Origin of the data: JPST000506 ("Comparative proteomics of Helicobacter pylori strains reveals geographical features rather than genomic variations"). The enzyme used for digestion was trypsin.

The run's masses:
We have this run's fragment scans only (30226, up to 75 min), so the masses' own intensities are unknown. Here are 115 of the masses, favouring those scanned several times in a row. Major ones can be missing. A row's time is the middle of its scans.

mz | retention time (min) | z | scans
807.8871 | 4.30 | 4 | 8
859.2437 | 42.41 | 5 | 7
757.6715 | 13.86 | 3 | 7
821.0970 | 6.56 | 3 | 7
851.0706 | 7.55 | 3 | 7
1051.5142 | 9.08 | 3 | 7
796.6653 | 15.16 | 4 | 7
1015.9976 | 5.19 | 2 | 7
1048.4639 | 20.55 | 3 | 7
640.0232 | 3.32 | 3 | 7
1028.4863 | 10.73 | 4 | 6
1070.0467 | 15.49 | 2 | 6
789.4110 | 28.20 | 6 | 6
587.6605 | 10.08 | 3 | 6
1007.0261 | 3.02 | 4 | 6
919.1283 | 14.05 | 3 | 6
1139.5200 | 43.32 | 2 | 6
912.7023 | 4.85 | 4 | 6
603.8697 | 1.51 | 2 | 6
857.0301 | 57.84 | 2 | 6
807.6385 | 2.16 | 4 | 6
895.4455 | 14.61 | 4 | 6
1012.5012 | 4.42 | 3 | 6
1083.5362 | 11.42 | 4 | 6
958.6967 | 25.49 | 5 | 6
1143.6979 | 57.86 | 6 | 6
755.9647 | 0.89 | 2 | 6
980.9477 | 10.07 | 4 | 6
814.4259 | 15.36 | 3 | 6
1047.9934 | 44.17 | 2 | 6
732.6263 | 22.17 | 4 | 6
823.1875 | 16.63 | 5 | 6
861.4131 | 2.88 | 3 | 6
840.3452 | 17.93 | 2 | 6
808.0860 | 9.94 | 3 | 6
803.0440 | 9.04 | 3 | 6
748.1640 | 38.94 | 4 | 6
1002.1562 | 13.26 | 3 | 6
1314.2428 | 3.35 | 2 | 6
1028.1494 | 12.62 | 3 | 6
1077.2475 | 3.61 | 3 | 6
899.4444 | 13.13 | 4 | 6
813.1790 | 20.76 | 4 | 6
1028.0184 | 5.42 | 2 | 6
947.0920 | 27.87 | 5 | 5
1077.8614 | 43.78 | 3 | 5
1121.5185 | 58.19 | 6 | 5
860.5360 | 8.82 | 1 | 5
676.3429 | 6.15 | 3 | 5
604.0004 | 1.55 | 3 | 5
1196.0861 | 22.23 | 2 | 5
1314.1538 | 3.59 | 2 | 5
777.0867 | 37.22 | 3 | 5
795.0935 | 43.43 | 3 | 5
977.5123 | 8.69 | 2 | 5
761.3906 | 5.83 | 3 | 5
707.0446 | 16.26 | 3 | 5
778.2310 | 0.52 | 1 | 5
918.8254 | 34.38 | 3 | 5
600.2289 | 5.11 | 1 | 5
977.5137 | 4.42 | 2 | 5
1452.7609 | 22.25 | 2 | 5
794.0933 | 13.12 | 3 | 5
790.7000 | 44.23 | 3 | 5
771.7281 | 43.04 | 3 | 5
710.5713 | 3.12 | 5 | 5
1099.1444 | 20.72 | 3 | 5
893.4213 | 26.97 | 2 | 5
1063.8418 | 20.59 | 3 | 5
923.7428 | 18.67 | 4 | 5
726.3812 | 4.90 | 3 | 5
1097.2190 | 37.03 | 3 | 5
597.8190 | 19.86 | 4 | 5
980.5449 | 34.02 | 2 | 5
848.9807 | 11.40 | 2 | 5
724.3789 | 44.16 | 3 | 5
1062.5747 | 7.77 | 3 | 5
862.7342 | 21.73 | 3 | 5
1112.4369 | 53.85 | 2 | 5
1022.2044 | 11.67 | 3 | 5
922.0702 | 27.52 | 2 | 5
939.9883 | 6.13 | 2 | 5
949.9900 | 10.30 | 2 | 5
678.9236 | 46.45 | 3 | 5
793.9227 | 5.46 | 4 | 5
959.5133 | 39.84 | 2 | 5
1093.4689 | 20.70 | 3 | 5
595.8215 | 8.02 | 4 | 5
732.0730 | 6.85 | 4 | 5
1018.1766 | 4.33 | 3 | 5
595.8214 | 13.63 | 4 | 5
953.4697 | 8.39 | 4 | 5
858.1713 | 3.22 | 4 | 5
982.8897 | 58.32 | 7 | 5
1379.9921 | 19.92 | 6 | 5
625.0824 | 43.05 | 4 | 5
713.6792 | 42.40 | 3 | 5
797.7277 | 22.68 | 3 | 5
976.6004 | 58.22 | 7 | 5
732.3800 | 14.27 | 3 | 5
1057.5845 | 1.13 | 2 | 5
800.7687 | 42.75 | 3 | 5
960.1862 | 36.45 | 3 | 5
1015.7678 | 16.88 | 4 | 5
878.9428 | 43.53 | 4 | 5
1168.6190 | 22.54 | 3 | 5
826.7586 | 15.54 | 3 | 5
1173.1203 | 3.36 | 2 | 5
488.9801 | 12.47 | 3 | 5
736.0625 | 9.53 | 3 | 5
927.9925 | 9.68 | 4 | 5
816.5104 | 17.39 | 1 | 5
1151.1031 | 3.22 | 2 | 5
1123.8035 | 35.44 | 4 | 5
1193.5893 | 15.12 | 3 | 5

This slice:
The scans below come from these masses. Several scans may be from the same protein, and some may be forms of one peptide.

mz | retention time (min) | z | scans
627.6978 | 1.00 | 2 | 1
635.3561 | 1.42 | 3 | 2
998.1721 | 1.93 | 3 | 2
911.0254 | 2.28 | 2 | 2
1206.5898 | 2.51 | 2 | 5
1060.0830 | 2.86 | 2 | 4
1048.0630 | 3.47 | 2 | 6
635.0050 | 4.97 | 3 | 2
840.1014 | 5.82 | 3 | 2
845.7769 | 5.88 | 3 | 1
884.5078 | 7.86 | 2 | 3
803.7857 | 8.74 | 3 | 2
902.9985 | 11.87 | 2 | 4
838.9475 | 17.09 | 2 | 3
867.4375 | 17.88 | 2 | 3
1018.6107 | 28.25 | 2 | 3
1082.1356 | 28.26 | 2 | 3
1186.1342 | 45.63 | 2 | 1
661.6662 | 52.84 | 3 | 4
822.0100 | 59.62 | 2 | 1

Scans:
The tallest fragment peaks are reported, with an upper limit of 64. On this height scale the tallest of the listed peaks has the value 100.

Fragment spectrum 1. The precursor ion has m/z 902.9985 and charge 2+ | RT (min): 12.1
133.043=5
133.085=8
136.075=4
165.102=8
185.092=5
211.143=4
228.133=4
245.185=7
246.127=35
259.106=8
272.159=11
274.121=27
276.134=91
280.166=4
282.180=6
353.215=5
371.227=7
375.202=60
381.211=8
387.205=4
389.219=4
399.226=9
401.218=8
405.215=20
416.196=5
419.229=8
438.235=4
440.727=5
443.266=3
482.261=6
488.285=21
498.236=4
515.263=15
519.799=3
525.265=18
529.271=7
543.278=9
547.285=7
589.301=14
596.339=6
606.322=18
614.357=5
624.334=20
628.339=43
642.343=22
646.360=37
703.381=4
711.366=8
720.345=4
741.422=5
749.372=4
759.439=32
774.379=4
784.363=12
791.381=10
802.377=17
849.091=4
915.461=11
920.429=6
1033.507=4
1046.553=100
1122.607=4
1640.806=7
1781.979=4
Top candidate: FQVISALPSLTGSVC[+57.0215]LL [0.99]
Fragment matches:
245.19: y2
405.22: y3
1046.55: y10
276.13: b2
375.20: b3
488.29: b4
646.36: b6
759.44: b7
387.21: y3-H2O
259.11: b2-NH3
628.34: b6-H2O
741.42: b7-H2O
185.09: int(PS)
211.14: int(LP)
228.13: int(QV)
246.13: int(C[+57.0215]L-CO)
272.16: int(ISA)
274.12: int(C[+57.0215]L)
282.18: int(ALP)
371.23: int(VISA)
399.23: int(PSLT)
543.28: int(PSLTGS)
133.04: imm(C(cam))

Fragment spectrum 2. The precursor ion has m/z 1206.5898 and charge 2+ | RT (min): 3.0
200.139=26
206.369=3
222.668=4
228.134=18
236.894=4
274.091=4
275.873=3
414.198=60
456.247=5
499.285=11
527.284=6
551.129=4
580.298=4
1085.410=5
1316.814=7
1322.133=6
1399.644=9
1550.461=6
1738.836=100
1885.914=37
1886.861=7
Top candidate: [+57.0215]-GLADIFPEINEVYEQGLYER [0.35]
Fragment matches:
580.30: y4
1399.64: y11
1738.84: y14
1885.91: y15
228.13: b2
414.20: b4
527.28: b5
200.14: a2
499.29: a5
456.25: int(INEV)

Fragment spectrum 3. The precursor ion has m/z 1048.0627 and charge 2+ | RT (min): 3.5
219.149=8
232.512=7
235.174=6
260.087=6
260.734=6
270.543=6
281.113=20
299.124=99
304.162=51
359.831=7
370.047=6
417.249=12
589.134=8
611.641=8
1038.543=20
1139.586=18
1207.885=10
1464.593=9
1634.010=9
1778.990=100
Top candidate: no confident match

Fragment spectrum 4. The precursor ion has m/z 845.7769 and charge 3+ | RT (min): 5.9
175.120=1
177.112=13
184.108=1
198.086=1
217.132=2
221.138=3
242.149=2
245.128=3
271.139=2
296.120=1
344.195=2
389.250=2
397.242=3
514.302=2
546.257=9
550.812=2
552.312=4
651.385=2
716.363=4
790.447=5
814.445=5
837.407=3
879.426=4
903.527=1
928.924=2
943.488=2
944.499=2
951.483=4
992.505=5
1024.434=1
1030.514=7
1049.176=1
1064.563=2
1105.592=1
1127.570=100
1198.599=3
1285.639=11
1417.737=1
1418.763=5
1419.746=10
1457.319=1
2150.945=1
Top candidate: SDPFVGLYLLQSALSEYVYTLR at M+1 [0.90]
Fragment matches:
175.12: y1
389.25: y3
552.31: y4
651.39: y5
814.45: y6
943.49: y7
1030.51: y8
546.26: b5
716.36: b7
879.43: b8
992.51: b9
1105.59: b10
344.20: int(PFV)
514.30: int(PFVGL)
944.50: y7 iso1

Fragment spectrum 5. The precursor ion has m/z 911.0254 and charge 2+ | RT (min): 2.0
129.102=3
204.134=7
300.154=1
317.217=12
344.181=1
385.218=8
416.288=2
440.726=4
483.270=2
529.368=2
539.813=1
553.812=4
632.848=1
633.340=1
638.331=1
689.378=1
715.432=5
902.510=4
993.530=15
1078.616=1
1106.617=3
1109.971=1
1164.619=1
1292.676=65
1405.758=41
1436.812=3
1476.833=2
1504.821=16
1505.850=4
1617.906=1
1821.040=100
Top candidate: RLDHLMNLIGELVLGK [0.90]
Fragment matches:
204.13: y2
317.22: y3
416.29: y4
529.37: y5
715.43: y7
1436.81: y13
385.22: b3
993.53: b8
1106.62: b9
553.81: b9++
1292.68: b11
1405.76: b12
1504.82: b13
1617.91: b14
129.10: y1-H2O
638.33: b11-NH3++
1078.62: a9
1476.83: a13
902.51: p-NH3++
1821.04: p
300.15: int(IGE)

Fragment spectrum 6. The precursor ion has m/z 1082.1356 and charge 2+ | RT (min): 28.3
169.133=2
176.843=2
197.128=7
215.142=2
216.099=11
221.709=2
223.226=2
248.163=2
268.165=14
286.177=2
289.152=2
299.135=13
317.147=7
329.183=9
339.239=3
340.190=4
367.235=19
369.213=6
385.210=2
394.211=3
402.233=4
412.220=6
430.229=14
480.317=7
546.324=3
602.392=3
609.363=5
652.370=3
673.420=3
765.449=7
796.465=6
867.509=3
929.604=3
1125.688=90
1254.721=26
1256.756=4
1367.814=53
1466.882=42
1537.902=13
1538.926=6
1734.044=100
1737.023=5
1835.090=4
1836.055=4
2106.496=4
Top candidate: SGAITPVAVLEPIEIAGAIITK [0.99]
Fragment matches:
248.16: y2
602.39: y6
673.42: y7
1125.69: y11
1254.72: y12
1367.81: y13
1466.88: y14
1537.90: y15
1734.04: y17
867.51: y17++
1835.09: y18
216.10: b3
329.18: b4
430.23: b5
796.47: b9
412.22: b5-H2O
402.23: a5
169.13: int(PV-CO)
197.13: int(PV)
268.17: int(PVA)
286.18: int(AIT)
340.19: int(LEP)
367.24: int(PVAV)
369.21: int(TPVA)
480.32: int(PVAVL)
609.36: int(PVAVLE)

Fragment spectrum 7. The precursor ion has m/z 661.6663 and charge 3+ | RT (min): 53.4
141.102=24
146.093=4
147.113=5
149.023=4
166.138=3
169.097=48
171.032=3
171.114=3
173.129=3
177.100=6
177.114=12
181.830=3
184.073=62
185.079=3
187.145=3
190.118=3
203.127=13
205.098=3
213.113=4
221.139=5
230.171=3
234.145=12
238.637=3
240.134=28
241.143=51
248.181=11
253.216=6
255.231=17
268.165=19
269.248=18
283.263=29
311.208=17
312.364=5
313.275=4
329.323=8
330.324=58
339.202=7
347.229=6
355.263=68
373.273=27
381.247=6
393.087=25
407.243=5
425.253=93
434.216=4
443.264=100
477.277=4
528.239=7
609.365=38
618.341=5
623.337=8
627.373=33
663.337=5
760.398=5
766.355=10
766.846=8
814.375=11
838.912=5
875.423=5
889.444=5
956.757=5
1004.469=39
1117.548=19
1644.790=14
Top candidate: APAVLGNNE[+14.0157]VDEHFELSK [0.35] or APAVLGNNEVD[+14.0157]EHFELSK [0.15]
Fragment matches, assuming the first:
147.11: y1
234.15: y2
347.23: y3
238.64: y4++
623.34: y5
760.40: y6
889.44: y7
1004.47: y8
766.36: y13++
1644.79: y14
169.10: b2
240.13: b3
339.20: b4
875.42: b16++
141.10: a2
311.21: a4
268.17: int(PAV)
381.25: int(PAVL)

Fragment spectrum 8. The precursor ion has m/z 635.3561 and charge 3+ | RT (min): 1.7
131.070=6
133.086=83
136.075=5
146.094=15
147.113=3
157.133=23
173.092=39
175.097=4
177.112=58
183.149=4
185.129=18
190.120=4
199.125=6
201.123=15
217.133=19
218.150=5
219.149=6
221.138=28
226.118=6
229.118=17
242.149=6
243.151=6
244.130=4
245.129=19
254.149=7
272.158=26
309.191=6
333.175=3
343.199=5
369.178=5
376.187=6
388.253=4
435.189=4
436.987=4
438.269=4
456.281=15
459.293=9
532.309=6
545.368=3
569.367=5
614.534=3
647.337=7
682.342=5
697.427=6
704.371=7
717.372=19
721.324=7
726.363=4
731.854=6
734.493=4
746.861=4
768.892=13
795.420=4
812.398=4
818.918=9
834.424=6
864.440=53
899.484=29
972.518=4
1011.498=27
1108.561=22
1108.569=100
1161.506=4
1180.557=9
Top candidate: ALASLIQVPFFEEALQK [0.98]
Fragment matches:
147.11: y1
388.25: y3
459.29: y4
717.37: y6
864.44: y7
1011.50: y8
1108.57: y9
185.13: b2
343.20: b4
456.28: b5
569.37: b6
697.43: b7
438.27: b5-H2O
157.13: a2
254.15: int(LAS-H2O)
272.16: int(LAS)
721.32: int(PFFEEA)

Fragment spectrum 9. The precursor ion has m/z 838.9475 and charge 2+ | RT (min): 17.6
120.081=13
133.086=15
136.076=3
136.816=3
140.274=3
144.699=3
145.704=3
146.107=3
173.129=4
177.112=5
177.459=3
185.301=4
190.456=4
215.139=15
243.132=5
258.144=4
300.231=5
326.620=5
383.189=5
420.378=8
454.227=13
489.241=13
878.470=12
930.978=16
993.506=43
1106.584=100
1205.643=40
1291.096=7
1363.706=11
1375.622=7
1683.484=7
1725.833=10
Top candidate: ELASAVIDYLLENAR [0.99]
Fragment matches:
489.24: y4
878.47: y7
993.51: y8
1106.58: y9
1205.64: y10
1363.71: y12
243.13: b2
383.19: b4-H2O
454.23: b5-H2O
215.14: a2
258.14: int(SAV)
136.08: imm(Y)

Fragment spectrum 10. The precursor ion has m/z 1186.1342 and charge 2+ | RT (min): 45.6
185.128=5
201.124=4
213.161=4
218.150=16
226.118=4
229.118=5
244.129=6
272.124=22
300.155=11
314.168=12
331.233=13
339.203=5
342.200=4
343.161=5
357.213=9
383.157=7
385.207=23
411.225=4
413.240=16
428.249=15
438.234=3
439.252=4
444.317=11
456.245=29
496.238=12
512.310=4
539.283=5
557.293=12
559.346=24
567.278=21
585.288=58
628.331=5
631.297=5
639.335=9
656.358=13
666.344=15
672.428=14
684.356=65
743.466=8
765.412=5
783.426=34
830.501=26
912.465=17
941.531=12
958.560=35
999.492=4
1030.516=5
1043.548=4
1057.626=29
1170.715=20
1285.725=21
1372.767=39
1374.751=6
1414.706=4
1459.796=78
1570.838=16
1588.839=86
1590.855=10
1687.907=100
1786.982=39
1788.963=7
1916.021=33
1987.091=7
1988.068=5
Top candidate: N[+0.9840]GVLAEVVESSDLVQSAIDLIAK [0.99]
Fragment matches:
218.15: y2
331.23: y3
444.32: y4
559.35: y5
672.43: y6
743.47: y7
830.50: y8
958.56: y9
1057.63: y10
1170.72: y11
1285.73: y12
1372.77: y13
1459.80: y14
1588.84: y15
1687.91: y16
1786.98: y17
1916.02: y18
272.12: b3
385.21: b4
456.25: b5
585.29: b6
684.36: b7
783.43: b8
912.47: b9
999.49: b10
201.12: y2-NH3
941.53: y9-NH3
1570.84: y15-H2O
438.23: b5-H2O
567.28: b6-H2O
666.34: b7-H2O
765.41: b8-H2O
244.13: a3
357.21: a4
428.25: a5
557.29: a6
656.36: a7
185.13: int(LA)
213.16: int(VL)
229.12: int(EV)
300.16: int(AEV)
314.17: int(LAE)
342.20: int(IDL)
413.24: int(VLAE)

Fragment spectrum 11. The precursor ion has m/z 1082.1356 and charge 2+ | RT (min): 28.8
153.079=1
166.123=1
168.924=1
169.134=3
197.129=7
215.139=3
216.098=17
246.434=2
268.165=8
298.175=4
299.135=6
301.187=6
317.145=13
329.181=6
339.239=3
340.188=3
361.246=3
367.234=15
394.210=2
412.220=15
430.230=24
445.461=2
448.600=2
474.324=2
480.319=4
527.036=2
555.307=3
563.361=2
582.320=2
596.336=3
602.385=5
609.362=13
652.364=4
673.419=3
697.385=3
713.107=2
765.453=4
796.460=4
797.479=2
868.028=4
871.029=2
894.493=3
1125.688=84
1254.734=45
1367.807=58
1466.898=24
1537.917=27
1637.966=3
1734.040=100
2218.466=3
Same precursor as scan 6. Shared peaks include that scan's y6, y7, y11, y12, y13, y14, y15 and y17.
Top candidate: SGAITPVAVLEPIEIAGAIITK [0.99]
Fragment matches:
361.25: y3
474.32: y4
602.39: y6
673.42: y7
1125.69: y11
1254.73: y12
1367.81: y13
1466.90: y14
1537.92: y15
1734.04: y17
216.10: b3
329.18: b4
430.23: b5
697.39: b8
796.46: b9
412.22: b5-H2O
301.19: a4
169.13: int(PV-CO)
197.13: int(PV)
215.14: int(IT)
268.17: int(PVA)
298.18: int(TPV)
340.19: int(LEP)
367.23: int(PVAV)
480.32: int(PVAVL)
609.36: int(PVAVLE)

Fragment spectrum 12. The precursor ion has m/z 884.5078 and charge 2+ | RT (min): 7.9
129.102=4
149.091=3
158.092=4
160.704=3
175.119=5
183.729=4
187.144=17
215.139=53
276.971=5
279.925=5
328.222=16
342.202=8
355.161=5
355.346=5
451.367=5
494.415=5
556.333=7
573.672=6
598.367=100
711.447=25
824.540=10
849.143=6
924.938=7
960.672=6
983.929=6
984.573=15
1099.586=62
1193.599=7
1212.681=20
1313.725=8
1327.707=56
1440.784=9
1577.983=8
Top candidate: TLLLDIDC[+57.0215]IIPNIVR [0.99]
Fragment matches:
175.12: y1
598.37: y5
711.45: y6
824.54: y7
984.57: y8
1099.59: y9
1212.68: y10
1327.71: y11
1440.78: y12
215.14: b2
328.22: b3
556.33: b5
158.09: y1-NH3
187.14: a2
342.20: int(LLD)

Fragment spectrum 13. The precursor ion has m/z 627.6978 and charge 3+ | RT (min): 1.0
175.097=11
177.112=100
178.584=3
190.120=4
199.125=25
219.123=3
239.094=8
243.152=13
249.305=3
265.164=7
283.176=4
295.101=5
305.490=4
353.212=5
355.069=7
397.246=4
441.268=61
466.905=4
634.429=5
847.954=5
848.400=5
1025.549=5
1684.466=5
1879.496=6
Top candidate: no peptide assigned

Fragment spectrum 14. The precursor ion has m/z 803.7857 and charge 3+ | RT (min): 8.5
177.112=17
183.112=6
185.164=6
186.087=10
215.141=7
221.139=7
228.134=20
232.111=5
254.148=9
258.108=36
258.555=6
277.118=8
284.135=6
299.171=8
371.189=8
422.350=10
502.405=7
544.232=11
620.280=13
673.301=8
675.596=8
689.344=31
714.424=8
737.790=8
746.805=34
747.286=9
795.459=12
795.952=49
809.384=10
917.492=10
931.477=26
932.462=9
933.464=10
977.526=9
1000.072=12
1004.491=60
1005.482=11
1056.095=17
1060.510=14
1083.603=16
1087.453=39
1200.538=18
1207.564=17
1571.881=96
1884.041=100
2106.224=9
Top candidate: INANLNNDLGNLLNRLLGMAKK [0.60]
Fragment matches:
714.42: y13++
1884.04: y17
1056.10: y19++
228.13: b2
299.17: b3
Another precursor seems to contribute: DM[+15.9949]TIAHLC[+57.0215]EIFEEINEDALK, charge 3, m/z 803.04; its peaks: y6 689.34, y8 931.48, y9 1060.51, b9 1087.45, b10 1200.54

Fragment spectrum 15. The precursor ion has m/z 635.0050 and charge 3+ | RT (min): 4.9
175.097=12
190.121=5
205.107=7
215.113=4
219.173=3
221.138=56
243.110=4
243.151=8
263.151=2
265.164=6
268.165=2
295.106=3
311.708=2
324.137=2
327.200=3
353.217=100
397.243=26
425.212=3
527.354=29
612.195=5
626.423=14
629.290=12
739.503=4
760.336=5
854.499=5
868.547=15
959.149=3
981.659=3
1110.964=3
Top candidate: [+57.0215]-NASIGEMFQELVPIGIK [0.35]
Fragment matches:
527.35: y5
626.42: y6
739.50: y7
868.55: y8
243.11: b2
629.29: b6
760.34: b7
425.21: b4-H2O
215.11: a2
268.17: int(PIG)

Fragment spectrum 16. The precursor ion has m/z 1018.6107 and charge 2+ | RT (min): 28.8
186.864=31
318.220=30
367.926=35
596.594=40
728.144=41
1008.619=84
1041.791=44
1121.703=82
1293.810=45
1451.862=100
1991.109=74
Top candidate: VGTTLLSATAIGIVAHALLSK [0.60]
Fragment matches:
1008.62: y10
1121.70: y11
1293.81: y13
1451.86: y15

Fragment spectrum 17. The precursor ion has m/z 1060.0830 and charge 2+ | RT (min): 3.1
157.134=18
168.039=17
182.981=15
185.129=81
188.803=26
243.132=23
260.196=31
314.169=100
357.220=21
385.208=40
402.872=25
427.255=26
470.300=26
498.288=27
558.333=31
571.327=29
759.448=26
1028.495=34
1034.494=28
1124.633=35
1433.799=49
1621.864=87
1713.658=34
Top candidate: ALELASTAQEELLFETILK [0.90]
Fragment matches:
260.20: y2
1433.80: y12
1621.86: y14
185.13: b2
314.17: b3
427.26: b4
498.29: b5
157.13: a2
470.30: a5
243.13: int(LE)

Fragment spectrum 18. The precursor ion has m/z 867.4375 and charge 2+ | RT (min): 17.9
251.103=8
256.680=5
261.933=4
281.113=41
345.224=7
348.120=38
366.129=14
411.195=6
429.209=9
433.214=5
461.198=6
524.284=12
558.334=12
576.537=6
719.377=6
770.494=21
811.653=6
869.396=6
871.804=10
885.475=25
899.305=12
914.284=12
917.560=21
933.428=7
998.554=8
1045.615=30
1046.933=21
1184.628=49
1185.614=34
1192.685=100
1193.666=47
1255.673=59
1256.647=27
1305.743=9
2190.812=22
Top candidate: DYSIAGEILEYYGIK [0.90]
Fragment matches:
885.48: y7
998.55: y8
1184.63: y10
1255.67: y11
366.13: b3
719.38: y13-H2O++
348.12: b3-H2O
461.20: b4-H2O
251.10: a2
Another precursor seems to contribute: VNNTIFQFLVNVGIR, charge 2, m/z 867.49; its peaks: y3 345.22, b4 429.21, y7 770.49, y8 917.56, y9 1045.62, y10 1192.69

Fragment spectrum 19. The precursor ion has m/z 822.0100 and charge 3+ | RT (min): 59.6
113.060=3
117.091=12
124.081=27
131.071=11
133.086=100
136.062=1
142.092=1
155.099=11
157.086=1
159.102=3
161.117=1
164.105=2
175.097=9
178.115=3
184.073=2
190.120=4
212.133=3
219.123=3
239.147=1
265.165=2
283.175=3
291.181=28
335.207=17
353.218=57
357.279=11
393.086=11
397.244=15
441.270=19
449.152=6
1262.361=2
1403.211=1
Top candidate: unidentified

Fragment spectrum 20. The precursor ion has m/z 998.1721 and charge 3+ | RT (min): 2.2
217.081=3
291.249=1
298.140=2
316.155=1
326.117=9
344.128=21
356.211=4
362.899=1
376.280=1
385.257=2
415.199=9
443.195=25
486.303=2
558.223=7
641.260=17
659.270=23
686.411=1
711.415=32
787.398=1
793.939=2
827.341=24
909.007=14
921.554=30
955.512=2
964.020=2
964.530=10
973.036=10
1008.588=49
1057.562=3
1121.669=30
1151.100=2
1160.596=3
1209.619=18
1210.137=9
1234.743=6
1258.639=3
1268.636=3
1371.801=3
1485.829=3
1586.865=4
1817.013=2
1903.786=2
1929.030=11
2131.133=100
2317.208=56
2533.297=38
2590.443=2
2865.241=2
Top candidate: C[+57.0215]SIVDTWWQTETGGHIISPLPGATPIR [0.99]
Fragment matches:
385.26: y3
486.30: y4
711.42: y7
356.21: y7++
921.55: y9
1008.59: y10
1121.67: y11
1234.74: y12
1371.80: y13
686.41: y13++
1485.83: y15
1817.01: y18
909.01: y18++
973.04: y19++
2131.13: y20
2317.21: y21
1209.62: y22++
2533.30: y23
964.02: y19-H2O++
964.53: y19-NH3++
1057.56: y20-NH3++
1258.64: y23-NH3++
217.08: int(DT)

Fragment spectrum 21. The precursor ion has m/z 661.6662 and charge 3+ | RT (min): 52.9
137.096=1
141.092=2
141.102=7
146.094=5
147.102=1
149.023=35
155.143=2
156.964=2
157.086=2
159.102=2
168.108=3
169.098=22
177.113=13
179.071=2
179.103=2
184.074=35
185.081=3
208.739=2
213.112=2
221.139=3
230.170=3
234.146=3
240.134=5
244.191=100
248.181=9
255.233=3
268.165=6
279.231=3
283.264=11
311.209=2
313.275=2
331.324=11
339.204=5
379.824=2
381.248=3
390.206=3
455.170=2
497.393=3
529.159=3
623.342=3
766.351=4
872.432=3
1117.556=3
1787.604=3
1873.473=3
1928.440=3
Top candidate: none found

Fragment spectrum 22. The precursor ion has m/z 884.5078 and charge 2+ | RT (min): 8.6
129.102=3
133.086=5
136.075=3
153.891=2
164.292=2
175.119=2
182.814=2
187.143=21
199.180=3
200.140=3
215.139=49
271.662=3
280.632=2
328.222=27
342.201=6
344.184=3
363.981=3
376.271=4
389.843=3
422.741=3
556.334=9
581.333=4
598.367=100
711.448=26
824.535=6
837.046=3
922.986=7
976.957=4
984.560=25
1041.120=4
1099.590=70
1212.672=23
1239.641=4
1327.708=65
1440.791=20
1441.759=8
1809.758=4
Same precursor as scan 12. The peaks in common include scan 12's y5, y6, y7, y8, y9, y10, y11 and y12.
Top candidate: TLLLDIDC[+57.0215]IIPNIVR [0.99]
Fragment matches:
175.12: y1
598.37: y5
711.45: y6
824.54: y7
984.56: y8
1099.59: y9
1212.67: y10
1327.71: y11
1440.79: y12
215.14: b2
328.22: b3
556.33: b5
581.33: y5-NH3
187.14: a2
342.20: int(LLD)

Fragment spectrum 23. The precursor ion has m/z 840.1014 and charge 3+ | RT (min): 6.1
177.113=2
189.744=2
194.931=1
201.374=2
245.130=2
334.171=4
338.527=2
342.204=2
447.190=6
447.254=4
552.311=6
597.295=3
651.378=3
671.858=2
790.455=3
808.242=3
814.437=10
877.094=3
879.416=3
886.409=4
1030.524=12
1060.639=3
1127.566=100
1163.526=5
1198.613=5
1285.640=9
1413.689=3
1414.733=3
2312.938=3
Top candidate: SDPFVGLYLLQSAPSEYVYTLR [0.85]
Fragment matches:
552.31: y4
651.38: y5
814.44: y6
1030.52: y8
1127.57: y9
1198.61: y10
1285.64: y11
1413.69: y12
447.19: b4
879.42: b8
447.25: int(GLYL)

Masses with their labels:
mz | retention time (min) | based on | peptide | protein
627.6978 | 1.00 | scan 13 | not assigned | -
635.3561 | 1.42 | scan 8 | ALASLIQVPFFEEALQK | a variant or close relative of rsmA
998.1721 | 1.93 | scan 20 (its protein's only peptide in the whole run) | C[+57.0215]SIVDTWWQTETGGHIISPLPGATPIR | acsA (rests on one peptide)
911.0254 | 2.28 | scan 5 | RLDHLMNLIGELVLGK | cheAY
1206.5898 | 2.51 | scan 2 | [+57.0215]-GLADIFPEINEVYEQGLYER (only a guess) | parB, if the peptide is right
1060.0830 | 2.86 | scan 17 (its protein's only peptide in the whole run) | ALELASTAQEELLFETILK | a variant or close relative of Phosphate acetyltransferase (A0AB74KL00) (rests on one peptide)
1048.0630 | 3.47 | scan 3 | not assigned | -
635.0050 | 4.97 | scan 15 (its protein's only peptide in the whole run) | [+57.0215]-NASIGEMFQELVPIGIK (only a guess) | ppsA, if the peptide is right (rests on one peptide)
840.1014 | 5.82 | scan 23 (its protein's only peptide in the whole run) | SDPFVGLYLLQSAPSEYVYTLR | PDZ domain-containing protein (A0AAD1DAH0) (rests on one peptide)
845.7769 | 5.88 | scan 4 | SDPFVGLYLLQSALSEYVYTLR at M+1 | -
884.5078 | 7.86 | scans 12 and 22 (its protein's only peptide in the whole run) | TLLLDIDC[+57.0215]IIPNIVR | 5'-3' exonuclease (A0AAW9KC13) (rests on one peptide)
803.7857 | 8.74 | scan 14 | INANLNNDLGNLLNRLLGMAKK (uncertain) | metG, if the peptide is right
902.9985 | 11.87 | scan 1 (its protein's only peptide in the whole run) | FQVISALPSLTGSVC[+57.0215]LL | tpx (rests on one peptide)
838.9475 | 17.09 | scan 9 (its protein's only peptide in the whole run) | ELASAVIDYLLENAR | DUF262 domain-containing protein (A0AB73S6N1) (rests on one peptide)
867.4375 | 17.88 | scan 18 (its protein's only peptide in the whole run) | DYSIAGEILEYYGIK | ribA (rests on one peptide)
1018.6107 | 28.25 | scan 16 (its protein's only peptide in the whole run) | VGTTLLSATAIGIVAHALLSK (uncertain) | Ni/Fe hydrogenase (A0AB73QTL7), if the peptide is right (rests on one peptide)
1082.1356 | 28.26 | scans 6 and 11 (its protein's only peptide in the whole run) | SGAITPVAVLEPIEIAGAIITK | a variant or close relative of ligA (rests on one peptide)
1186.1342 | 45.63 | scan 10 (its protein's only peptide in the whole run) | N[+0.9840]GVLAEVVESSDLVQSAIDLIAK | Aminopeptidase P family protein (A0AAE7P767) (rests on one peptide)
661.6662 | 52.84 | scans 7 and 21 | APAVLGNNE[+14.0157]VDEHFELSK (only a guess) | 26 kDa antigen (Q93SI8), if the peptide is right
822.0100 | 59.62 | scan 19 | not assigned | -